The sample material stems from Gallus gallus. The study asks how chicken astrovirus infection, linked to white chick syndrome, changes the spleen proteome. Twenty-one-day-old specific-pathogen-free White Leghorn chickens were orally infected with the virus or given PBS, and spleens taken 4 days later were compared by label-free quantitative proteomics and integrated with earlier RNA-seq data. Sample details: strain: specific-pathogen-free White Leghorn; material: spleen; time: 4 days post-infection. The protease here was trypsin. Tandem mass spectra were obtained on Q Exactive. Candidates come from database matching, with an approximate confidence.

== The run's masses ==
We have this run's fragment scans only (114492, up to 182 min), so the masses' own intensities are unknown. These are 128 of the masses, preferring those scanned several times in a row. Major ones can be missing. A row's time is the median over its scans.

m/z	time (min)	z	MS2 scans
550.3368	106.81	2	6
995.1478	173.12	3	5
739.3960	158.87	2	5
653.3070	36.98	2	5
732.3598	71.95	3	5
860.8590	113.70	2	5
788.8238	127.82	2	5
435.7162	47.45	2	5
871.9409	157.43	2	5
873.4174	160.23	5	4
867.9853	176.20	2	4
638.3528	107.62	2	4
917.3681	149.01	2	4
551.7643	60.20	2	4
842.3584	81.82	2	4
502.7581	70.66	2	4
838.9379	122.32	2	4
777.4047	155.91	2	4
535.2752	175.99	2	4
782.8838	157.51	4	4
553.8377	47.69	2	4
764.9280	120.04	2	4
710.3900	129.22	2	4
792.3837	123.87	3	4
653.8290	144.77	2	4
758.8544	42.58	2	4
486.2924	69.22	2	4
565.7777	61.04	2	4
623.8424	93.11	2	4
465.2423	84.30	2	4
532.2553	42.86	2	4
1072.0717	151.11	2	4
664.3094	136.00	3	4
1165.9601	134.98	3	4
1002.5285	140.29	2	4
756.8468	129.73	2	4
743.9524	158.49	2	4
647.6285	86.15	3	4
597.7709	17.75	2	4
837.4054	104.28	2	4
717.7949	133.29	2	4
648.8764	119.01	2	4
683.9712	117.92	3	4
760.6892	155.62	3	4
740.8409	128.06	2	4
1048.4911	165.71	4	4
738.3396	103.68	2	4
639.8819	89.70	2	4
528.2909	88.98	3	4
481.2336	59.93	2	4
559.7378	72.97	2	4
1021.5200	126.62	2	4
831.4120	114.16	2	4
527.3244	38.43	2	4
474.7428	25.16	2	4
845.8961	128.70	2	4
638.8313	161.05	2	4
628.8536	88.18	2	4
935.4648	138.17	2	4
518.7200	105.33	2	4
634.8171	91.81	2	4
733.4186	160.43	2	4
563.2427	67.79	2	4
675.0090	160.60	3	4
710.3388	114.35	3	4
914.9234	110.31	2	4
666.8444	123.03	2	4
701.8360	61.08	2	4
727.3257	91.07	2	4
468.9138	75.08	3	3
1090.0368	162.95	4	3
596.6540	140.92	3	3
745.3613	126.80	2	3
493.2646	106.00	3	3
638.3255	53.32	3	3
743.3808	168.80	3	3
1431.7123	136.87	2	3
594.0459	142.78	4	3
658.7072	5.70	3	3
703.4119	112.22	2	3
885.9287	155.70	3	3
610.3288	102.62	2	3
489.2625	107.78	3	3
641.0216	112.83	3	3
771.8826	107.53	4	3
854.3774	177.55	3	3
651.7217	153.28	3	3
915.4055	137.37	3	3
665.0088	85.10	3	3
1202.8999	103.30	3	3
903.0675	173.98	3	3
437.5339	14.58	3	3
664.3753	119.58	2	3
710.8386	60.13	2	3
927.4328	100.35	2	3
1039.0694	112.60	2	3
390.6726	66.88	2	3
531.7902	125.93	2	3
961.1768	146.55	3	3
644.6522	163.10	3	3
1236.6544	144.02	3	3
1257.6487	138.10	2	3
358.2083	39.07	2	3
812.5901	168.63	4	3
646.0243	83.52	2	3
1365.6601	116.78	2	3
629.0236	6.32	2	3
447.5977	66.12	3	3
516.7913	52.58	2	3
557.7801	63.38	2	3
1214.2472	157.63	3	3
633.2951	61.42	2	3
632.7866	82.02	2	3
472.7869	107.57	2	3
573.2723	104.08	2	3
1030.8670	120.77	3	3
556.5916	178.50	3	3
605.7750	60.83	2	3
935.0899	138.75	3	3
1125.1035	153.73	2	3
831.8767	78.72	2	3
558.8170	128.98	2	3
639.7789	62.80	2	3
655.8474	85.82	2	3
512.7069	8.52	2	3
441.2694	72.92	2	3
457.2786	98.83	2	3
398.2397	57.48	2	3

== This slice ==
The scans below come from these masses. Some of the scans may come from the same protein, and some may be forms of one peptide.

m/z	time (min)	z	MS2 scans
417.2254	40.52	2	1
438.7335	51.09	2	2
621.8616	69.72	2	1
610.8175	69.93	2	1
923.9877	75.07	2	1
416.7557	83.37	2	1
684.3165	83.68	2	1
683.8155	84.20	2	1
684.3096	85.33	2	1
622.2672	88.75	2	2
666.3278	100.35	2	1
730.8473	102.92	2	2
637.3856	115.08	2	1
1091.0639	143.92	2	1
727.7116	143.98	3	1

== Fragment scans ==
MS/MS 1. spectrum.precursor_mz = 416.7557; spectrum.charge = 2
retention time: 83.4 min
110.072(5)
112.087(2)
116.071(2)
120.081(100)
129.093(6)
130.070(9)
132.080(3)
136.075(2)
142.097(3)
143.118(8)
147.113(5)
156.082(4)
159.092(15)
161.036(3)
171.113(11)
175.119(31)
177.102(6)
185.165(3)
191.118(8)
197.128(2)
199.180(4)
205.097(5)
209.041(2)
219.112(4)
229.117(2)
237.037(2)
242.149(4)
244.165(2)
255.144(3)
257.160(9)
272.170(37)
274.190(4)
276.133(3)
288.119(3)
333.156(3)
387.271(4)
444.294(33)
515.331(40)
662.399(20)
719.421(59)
Candidate: LGFAGIVR (0.99)
Fragment matches:
112.087	imm(R-NH3)
120.081	imm(F)
143.118	a2
171.113	b2
175.119	y1
177.102	internal-GF-CO
191.118	internal-FA-CO
205.097	internal-GF
219.112	internal-FA
242.149	internal-AGI
257.160	y2-NH3
274.190	y2
276.133	internal-GFA
333.156	internal-GFAG
387.271	y3
444.294	y4
515.331	y5
662.399	y6
719.421	y7

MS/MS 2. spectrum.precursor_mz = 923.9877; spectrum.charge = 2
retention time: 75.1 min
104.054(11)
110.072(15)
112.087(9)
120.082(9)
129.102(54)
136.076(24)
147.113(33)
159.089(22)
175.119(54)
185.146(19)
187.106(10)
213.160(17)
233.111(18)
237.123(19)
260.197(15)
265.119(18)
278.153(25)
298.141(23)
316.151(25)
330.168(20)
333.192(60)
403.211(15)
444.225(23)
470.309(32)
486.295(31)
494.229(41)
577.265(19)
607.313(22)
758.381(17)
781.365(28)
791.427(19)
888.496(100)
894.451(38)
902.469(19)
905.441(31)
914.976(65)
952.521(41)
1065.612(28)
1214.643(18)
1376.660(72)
Candidate: VLTRPNAAELPSMYQR isolated at M+1 (0.90)
Fragment matches:
104.054	imm(M)
112.087	imm(R-NH3)
136.076	imm(Y)
175.119	y1
213.160	b2
470.309	b4
781.365	y6
894.451	y7
914.976	precursor-NH3^2
952.521	b9
1065.612	b10
1376.660	y12

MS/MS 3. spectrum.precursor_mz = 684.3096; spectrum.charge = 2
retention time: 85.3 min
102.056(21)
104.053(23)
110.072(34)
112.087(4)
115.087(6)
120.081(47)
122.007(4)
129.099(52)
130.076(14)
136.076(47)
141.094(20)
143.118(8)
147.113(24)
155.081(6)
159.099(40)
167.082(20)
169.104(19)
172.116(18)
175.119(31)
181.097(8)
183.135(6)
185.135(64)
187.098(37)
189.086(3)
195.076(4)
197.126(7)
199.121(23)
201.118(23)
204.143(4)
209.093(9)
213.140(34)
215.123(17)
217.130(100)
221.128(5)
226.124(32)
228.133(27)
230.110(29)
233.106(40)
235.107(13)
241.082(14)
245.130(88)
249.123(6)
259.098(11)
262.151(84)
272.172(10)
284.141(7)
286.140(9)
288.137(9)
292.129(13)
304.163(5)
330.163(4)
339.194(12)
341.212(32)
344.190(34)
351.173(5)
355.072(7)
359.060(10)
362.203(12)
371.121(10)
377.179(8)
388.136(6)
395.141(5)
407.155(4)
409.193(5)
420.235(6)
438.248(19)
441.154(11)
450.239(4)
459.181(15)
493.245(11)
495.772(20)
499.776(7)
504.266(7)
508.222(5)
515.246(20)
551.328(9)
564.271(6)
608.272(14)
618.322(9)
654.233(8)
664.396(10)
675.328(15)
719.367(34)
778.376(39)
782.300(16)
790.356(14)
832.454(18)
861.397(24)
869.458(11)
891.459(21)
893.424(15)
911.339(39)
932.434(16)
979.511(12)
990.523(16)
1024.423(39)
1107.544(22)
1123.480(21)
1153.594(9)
Candidate: MLVIEQC(mmts)QN(deam)SR (0.99)
Fragment matches:
102.056	imm(E)
104.053	imm(M)
112.087	imm(R-NH3)
175.119	y1
245.130	b2
262.151	y2
377.179	y3
654.233	y5
782.300	y6
911.339	y7
1024.423	y8
1123.480	y9

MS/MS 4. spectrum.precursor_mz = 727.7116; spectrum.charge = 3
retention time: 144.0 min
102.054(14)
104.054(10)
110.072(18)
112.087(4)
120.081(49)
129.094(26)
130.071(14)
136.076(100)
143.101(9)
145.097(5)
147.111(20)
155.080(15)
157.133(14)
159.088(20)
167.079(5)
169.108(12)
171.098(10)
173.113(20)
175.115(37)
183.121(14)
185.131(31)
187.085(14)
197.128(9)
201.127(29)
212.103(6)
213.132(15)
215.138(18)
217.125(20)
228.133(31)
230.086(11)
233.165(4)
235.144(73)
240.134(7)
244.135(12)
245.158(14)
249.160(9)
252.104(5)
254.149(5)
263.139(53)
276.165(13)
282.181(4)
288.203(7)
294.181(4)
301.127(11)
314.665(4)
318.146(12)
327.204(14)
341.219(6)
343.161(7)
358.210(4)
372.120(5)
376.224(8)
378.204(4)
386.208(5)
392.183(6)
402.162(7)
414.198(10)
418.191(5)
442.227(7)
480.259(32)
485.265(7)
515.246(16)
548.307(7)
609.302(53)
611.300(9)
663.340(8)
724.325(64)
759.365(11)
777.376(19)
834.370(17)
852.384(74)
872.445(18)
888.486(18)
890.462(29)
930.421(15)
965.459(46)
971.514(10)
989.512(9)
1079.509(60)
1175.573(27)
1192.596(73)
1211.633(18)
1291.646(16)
Candidate: VYLTADNLVLNLQDEGFTR (0.99)
Fragment matches:
102.054	imm(E)
112.087	imm(R-NH3)
120.081	imm(F)
136.076	imm(Y)
197.128	internal-LT-H2O
215.138	internal-LT
228.133	internal-NL
235.144	a2
263.139	b2
276.165	y2
327.204	internal-NLV
341.219	internal-LNL
343.161	internal-DNL
358.210	b3-H2O
376.224	b3
378.204	internal-YLT
402.162	internal-TADN
414.198	internal-ADNL
442.227	internal-DNLV
480.259	y4
548.307	b5
609.302	y5
663.340	b6
724.325	y6
759.365	b7-H2O
777.376	b7
834.370	y7-H2O
852.384	y7
872.445	b8-H2O
890.462	b8
965.459	y8
971.514	b9-H2O
989.512	b9
1079.509	y9
1175.573	y10-NH3
1192.596	y10
1291.646	y11

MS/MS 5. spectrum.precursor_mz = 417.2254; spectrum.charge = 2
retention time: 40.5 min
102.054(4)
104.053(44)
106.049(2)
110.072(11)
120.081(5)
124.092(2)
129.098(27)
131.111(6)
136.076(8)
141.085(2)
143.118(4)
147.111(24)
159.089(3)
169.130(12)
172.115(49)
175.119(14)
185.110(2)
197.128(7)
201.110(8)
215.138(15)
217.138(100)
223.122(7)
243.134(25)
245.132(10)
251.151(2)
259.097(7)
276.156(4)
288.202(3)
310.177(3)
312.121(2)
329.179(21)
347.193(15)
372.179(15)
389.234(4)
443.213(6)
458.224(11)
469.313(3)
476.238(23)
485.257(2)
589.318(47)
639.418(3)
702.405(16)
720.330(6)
Candidate: MIIEEAK (0.60); alternatively MLLEEAK (0.35)
I/L variants: identical fragment masses.
Fragment matches (first sequence):
102.054	imm(E)
104.053	imm(M)
147.111	y1
215.138	internal-IE-CO
217.138	a2
243.134	internal-IE
245.132	b2
329.179	y3-H2O
347.193	y3
372.179	internal-IEE
443.213	internal-IEEA
458.224	y4-H2O
476.238	y4
589.318	y5
702.405	y6

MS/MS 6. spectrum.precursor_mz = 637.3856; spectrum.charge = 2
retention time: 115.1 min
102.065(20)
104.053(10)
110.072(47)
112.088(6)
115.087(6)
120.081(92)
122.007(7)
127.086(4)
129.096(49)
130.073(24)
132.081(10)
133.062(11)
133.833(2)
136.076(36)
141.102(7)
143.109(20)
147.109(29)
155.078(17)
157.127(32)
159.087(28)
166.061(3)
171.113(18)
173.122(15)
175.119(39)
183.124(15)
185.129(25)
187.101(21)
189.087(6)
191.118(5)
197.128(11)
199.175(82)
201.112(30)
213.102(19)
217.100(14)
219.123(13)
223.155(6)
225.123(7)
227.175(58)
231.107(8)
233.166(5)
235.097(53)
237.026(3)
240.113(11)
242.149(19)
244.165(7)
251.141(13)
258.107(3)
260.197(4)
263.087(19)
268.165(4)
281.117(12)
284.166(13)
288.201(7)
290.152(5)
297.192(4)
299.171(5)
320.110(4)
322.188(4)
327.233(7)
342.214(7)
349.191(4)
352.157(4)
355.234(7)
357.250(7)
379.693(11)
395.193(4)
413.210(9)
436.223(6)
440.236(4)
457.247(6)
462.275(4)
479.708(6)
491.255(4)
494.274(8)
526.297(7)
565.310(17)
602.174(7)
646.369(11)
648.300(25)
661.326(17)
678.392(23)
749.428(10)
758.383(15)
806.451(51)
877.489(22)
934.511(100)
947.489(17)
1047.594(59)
Candidate: LLLGAGALAYGVR (0.99)
Fragment matches:
112.088	imm(R-NH3)
136.076	imm(Y)
175.119	y1
227.175	b2
242.149	internal-LGA
299.171	internal-LGAG
355.234	internal-LLGA
494.274	y4
565.310	y5
678.392	y6
749.428	y7
806.451	y8
877.489	y9
934.511	y10
1047.594	y11

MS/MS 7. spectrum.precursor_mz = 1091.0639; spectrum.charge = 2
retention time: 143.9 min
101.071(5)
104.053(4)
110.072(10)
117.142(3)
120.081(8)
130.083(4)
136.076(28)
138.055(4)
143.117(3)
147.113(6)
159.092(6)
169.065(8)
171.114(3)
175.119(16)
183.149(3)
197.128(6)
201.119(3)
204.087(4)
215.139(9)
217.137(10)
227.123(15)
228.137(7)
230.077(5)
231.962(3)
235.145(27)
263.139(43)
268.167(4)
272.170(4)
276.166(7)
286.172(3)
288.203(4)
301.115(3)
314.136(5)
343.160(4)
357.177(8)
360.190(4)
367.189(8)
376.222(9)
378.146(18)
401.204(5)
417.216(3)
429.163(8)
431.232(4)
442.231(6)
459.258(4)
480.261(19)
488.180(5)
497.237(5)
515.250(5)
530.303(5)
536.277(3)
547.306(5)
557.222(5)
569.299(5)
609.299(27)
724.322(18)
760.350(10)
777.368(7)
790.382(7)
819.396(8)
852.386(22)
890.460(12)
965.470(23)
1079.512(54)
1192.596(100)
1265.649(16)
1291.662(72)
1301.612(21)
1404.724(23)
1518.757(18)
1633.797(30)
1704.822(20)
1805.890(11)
The same neutral mass as scan 4, at another charge and at about the same time. Shared peaks include scan 4's y4, y5, y6, y7, y8, y9, y10 and y11.
Candidate: VYLTADNLVLNLQDEGFTR (0.99)
Fragment matches:
101.071	imm(Q)
120.081	imm(F)
136.076	imm(Y)
175.119	y1
197.128	internal-LT-H2O
215.139	internal-LT
230.077	internal-DN
235.145	a2
263.139	b2
276.166	y2
301.115	internal-ADN
343.160	internal-DNL
357.177	internal-LQD
376.222	b3
401.204	internal-LTAD
442.231	internal-DNLV
459.258	b4-H2O
480.261	y4
530.303	b5-H2O
609.299	y5
724.322	y6
760.350	b7-NH3
777.368	b7
852.386	y7
890.460	b8
965.470	y8
1079.512	y9
1192.596	y10
1291.662	y11
1404.724	y12
1633.797	y14
1704.822	y15
1805.890	y16

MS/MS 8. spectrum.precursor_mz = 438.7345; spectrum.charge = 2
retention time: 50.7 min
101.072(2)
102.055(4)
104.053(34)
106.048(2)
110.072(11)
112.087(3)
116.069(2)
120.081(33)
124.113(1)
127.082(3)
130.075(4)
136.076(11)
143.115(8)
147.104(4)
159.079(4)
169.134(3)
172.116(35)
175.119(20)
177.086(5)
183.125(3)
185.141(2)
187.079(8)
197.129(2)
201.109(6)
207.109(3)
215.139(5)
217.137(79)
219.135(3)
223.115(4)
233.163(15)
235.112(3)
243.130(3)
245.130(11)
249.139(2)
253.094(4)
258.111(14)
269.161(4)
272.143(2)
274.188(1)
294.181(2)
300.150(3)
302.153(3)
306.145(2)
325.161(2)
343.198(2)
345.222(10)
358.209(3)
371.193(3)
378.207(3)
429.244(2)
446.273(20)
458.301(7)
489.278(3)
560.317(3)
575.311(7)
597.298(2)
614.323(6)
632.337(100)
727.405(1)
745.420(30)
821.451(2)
Candidate: MLGEALSR (0.99)
Fragment matches:
102.055	imm(E)
104.053	imm(M)
112.087	imm(R-NH3)
175.119	y1
217.137	a2
245.130	b2
302.153	b3
358.209	y3-NH3
371.193	internal-LGEA
429.244	y4-NH3
446.273	y4
575.311	y5
614.323	y6-H2O
632.337	y6
727.405	y7-H2O
745.420	y7

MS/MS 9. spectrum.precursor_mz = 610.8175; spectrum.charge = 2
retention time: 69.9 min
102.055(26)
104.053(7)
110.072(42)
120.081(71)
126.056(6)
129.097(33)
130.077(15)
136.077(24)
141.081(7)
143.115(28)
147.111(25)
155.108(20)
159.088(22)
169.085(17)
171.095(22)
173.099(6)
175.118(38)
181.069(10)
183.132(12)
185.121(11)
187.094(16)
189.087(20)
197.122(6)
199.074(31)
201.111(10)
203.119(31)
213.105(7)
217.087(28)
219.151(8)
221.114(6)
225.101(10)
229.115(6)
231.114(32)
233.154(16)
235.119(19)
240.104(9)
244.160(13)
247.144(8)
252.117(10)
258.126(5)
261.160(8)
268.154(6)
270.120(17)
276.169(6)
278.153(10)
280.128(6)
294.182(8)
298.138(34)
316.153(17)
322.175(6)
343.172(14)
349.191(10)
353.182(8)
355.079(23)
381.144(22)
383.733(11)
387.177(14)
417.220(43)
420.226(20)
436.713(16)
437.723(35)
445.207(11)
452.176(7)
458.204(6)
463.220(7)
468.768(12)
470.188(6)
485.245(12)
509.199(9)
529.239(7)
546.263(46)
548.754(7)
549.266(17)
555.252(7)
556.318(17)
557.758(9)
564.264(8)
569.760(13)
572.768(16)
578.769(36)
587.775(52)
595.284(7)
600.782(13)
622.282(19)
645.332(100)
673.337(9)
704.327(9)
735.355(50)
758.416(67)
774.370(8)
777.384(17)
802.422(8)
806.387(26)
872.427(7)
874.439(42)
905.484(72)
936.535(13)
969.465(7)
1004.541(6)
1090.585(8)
Candidate: ESVFIVEGGQR (0.99)
Fragment matches:
102.055	a1
120.081	imm(F)
175.118	y1
189.087	a2
199.074	b2-H2O
298.138	b3-H2O
316.153	b3
343.172	y3-NH3
417.220	y4
445.207	b4-H2O
463.220	b4
529.239	y5-NH3
546.263	y5
645.332	y6
758.416	y7
905.484	y8
1004.541	y9
Likely interfering peptide: EGTEAWEAAMK, charge 2, m/z 611.77; its peaks: y2 278.153, y3 349.191, y4 420.226, y6 735.355, y7 806.387

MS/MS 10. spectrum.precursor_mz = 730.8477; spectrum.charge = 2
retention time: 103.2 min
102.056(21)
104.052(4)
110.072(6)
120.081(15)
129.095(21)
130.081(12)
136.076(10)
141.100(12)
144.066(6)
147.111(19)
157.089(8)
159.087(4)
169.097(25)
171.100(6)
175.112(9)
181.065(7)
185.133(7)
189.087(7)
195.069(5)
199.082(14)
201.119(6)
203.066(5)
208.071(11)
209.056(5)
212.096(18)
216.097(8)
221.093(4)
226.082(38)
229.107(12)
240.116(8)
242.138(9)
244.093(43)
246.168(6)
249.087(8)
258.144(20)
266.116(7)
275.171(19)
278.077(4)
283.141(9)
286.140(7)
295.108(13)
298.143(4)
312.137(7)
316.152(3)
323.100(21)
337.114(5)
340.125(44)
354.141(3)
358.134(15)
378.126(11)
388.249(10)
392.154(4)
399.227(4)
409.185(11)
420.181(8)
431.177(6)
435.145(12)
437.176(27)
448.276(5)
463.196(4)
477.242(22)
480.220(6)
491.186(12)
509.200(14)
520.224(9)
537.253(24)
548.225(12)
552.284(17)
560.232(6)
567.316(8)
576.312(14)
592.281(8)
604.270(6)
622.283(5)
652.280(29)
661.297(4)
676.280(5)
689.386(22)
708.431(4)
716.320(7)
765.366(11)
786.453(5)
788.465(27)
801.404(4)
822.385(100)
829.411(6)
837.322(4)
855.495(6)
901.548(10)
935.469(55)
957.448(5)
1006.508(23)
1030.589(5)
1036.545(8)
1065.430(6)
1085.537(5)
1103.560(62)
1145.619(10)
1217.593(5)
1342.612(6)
Candidate: ENNPALGIDC(mmts)LQK (0.99)
Fragment matches:
102.056	a1
147.111	y1
169.097	internal-PA
216.097	a2
226.082	b2-H2O
244.093	b2
258.144	y2-NH3
275.171	y2
283.141	internal-NPA
286.140	internal-GID
340.125	b3-H2O
358.134	b3
399.227	internal-LGID
437.176	b4-H2O
509.200	b5-NH3
520.224	y4-NH3
537.253	y4
552.284	y10^2
567.316	internal-PALGID
622.283	b6-NH3
652.280	y5
765.366	y6
822.385	y7
935.469	y8
1006.508	y9
1103.560	y10
1217.593	y11

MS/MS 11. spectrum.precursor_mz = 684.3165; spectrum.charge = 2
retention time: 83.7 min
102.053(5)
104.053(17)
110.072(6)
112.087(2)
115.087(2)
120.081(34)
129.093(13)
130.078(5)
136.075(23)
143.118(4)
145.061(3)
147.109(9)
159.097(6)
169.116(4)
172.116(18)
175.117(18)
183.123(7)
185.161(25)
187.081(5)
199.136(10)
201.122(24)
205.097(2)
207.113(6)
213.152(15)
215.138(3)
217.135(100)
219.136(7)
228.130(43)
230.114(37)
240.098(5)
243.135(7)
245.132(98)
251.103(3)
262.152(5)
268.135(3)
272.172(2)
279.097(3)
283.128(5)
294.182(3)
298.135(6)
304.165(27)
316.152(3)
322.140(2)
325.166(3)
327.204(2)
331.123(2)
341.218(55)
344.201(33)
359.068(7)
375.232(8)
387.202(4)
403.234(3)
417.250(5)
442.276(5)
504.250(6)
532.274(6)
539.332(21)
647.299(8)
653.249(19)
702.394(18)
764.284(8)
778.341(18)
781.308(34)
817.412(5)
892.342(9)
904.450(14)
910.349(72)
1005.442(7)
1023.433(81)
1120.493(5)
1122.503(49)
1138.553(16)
Candidate: MLVIEQC(mmts)QNSR isolated at M+1 (0.99)
Fragment matches:
104.053	imm(M)
112.087	imm(R-NH3)
175.117	y1
215.138	internal-IE-CO
217.135	a2
243.135	internal-IE
245.132	b2
262.152	y2
344.201	b3
504.250	y4
653.249	y5
764.284	y6-NH3
781.308	y6
892.342	y7-H2O
910.349	y7
1023.433	y8
1122.503	y9

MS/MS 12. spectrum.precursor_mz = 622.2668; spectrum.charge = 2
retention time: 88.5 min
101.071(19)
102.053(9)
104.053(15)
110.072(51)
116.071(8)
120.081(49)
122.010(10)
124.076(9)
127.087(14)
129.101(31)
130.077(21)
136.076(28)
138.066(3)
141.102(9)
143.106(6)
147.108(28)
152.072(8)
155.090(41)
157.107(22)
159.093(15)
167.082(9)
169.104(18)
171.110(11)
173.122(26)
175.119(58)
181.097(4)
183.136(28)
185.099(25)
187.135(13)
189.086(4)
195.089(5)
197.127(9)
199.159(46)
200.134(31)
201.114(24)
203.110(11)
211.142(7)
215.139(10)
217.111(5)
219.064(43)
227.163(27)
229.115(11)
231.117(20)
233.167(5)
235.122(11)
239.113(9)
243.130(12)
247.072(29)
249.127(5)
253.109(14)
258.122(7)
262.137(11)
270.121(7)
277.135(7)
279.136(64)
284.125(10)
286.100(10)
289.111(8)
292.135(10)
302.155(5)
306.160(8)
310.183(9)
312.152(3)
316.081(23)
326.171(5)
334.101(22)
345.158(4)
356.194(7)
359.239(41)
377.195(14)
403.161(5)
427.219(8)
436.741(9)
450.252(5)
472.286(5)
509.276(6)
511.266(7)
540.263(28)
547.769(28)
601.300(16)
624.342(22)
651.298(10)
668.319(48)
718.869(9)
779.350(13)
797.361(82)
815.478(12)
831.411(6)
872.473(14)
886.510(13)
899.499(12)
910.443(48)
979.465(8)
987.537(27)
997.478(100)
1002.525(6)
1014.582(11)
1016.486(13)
Candidate: C(mmts)PSLEQYAMR (0.99)
Fragment matches:
101.071	imm(Q)
104.053	imm(M)
122.010	a1
136.076	imm(Y)
175.119	y1
219.064	a2
306.160	y2
316.081	b3-H2O
377.195	y3
427.219	internal-PSLE
540.263	y4
547.769	y9^2
651.298	y5-NH3
668.319	y5
779.350	y6-H2O
797.361	y6
910.443	y7
979.465	y8-H2O
997.478	y8

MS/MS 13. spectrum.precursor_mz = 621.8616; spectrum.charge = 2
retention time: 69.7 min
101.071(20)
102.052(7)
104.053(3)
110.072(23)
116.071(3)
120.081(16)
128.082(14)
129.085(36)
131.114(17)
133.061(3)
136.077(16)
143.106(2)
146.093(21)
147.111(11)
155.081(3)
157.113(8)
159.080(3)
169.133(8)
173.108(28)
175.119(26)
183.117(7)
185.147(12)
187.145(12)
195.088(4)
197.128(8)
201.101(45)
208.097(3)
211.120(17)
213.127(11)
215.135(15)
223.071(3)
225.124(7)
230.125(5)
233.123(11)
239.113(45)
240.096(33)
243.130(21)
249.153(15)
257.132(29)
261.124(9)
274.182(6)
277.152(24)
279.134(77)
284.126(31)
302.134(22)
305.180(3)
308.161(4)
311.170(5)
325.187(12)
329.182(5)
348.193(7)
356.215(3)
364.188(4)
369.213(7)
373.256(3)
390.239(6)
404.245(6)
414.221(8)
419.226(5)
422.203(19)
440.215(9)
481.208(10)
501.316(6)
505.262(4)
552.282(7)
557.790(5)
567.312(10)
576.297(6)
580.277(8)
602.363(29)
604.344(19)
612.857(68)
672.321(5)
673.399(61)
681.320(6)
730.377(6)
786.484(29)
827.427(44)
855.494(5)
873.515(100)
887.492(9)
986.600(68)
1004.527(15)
Candidate: QQISLATQVVR (0.99)
Fragment matches:
101.071	a1
175.119	y1
239.113	b2-H2O
240.096	b2-NH3
311.170	internal-QIS-H2O
329.182	internal-QIS
373.256	y3
440.215	b4-NH3
501.316	y4
602.363	y5
612.857	precursor-H2O^2
673.399	y6
786.484	y7
873.515	y8
986.600	y9

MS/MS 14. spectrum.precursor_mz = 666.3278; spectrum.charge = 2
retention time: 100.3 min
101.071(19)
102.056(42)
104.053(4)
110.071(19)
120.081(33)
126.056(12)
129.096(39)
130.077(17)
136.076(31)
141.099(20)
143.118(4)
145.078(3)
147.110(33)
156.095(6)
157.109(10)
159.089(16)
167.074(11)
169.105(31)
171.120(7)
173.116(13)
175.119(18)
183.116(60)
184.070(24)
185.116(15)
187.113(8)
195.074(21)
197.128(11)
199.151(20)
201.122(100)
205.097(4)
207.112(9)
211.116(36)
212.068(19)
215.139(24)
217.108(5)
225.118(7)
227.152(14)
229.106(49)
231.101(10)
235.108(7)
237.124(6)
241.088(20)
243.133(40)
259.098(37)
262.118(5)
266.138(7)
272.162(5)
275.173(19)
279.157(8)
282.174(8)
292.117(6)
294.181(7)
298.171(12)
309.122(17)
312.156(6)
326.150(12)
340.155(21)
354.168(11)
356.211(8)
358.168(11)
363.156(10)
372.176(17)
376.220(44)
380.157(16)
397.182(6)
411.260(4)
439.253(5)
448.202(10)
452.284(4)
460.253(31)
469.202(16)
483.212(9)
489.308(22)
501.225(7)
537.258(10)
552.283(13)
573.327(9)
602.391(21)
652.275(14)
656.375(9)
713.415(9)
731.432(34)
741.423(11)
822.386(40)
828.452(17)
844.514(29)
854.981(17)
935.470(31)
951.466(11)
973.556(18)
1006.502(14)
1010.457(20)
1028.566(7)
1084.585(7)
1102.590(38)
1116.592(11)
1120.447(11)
Against scan 10, this peptide measures about 129.04 Da lighter. The peaks in common include scan 10's y1, y2, y4, y5, y7, y8, y9 and y10^2.
Candidate: NNPALGIDC(mmts)LQK (0.90)
Fragment matches:
101.071	imm(Q)
147.110	y1
212.068	b2-NH3
275.173	y2
309.122	b3-NH3
326.150	b3
380.157	b4-NH3
397.182	b4
537.258	y4
552.283	y10^2
652.275	y5
822.386	y7
935.470	y8
1006.502	y9

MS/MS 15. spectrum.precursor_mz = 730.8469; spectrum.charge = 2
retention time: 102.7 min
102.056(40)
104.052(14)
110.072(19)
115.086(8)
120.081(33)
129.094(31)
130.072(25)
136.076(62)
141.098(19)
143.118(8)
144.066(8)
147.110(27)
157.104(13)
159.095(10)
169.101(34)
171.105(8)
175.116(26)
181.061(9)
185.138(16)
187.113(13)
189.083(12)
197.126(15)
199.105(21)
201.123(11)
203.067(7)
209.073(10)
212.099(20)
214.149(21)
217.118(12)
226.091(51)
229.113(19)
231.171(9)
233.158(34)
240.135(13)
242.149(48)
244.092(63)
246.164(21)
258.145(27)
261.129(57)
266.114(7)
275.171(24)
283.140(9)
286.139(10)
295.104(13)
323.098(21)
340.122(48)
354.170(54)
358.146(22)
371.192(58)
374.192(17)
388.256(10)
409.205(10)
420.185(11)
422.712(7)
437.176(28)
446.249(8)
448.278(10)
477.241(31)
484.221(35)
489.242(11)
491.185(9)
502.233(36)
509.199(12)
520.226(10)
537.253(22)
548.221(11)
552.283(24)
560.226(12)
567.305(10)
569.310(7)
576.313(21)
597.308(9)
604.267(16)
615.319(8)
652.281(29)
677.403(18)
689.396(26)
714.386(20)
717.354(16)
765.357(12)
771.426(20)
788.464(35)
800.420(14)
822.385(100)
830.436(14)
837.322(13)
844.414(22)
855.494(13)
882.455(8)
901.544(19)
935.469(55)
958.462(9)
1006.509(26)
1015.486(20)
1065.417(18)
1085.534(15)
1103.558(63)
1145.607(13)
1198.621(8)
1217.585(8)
The same precursor as scan 10. Recurring here: scan 10's y5, y6, y7, y8, y9, y10, y10^2 and y11.
Candidate: ENNPALGIDC(mmts)LQK (0.99)
Fragment matches:
102.056	a1
147.110	y1
242.149	internal-ALG
244.092	b2
258.145	y2-NH3
275.171	y2
283.140	internal-NPA
286.139	internal-GID
340.122	b3-H2O
388.256	y3
437.176	b4-H2O
509.199	b5-NH3
520.226	y4-NH3
537.253	y4
552.283	y10^2
652.281	y5
765.357	y6
822.385	y7
935.469	y8
1006.509	y9
1085.534	y10-H2O
1103.558	y10
1217.585	y11
Likely interfering peptide: SDIDEIVLVGGSTR, charge 2, m/z 730.89; its peaks: b2 203.067, y5 477.241, y6 576.313, y7 689.396, y8 788.464, y9 901.544

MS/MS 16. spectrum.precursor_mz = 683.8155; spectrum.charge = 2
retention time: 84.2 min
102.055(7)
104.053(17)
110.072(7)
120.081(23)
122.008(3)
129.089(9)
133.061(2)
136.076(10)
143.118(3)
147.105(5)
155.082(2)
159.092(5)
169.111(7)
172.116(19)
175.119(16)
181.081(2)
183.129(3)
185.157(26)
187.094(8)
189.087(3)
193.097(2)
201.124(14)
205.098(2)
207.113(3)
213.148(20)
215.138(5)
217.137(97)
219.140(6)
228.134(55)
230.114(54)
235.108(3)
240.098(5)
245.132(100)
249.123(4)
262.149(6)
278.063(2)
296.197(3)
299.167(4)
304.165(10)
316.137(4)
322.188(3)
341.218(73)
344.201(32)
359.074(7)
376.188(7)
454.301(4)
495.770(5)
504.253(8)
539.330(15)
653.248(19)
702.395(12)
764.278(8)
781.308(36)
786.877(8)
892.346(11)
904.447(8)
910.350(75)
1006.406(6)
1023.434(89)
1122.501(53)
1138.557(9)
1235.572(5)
Against scan 3, the neutral mass is about 0.99 Da lighter. The peaks in common include that scan's b2, y1 and y2. Shifted by that mass: scan 3's y5 to 653.248, y6 to 781.308, y7 to 910.350, y8 to 1023.434, y9 to 1122.501.
Candidate: MLVIEQC(mmts)QNSR (0.99)
Fragment matches:
102.055	imm(E)
104.053	imm(M)
175.119	y1
217.137	a2
245.132	b2
262.149	y2
278.063	internal-QC(mmts)
344.201	b3
504.253	y4
653.248	y5
764.278	y6-NH3
781.308	y6
892.346	y7-H2O
910.350	y7
1006.406	y8-NH3
1023.434	y8
1122.501	y9

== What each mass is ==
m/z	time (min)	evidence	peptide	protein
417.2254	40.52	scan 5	MIIEEAK (I or L uncertain)	CCT5
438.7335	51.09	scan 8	MLGEALSR	PHB2
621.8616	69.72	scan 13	QQISLATQVVR	CCT5
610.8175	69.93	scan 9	ESVFIVEGGQR	PHB2
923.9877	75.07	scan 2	VLTRPNAAELPSMYQR isolated at M+1	PHB2
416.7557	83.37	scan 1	LGFAGIVR	CCT5
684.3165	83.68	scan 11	MLVIEQC(mmts)QNSR isolated at M+1	CCT5
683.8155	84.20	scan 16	MLVIEQC(mmts)QNSR	CCT5
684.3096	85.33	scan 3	MLVIEQC(mmts)QN(deam)SR	CCT5
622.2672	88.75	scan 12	C(mmts)PSLEQYAMR	CCT5
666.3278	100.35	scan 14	NNPALGIDC(mmts)LQK	CCT5
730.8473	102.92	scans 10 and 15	ENNPALGIDC(mmts)LQK	CCT5
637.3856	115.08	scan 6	LLLGAGALAYGVR	PHB2
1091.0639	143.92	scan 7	VYLTADNLVLNLQDEGFTR	PHB2
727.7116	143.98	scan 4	VYLTADNLVLNLQDEGFTR	PHB2

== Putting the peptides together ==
- Scans 1, 3, 5, 10, 11, 12, 13, 14, 15 and 16: 7 peptides of T-complex protein 1 subunit epsilon (CCT5, Q5F411). These scans cover residues 353-360, 371-381, 393-399, 440-449, 484-496 and 515-525 of its 541 residues.
- Scans 2, 4, 6, 7, 8 and 9: 5 peptides of Prohibitin-2 (PHB2, Q5ZMN3). These scans cover residues 25-48, 108-123, 237-244 and 271-289 of its 301 residues.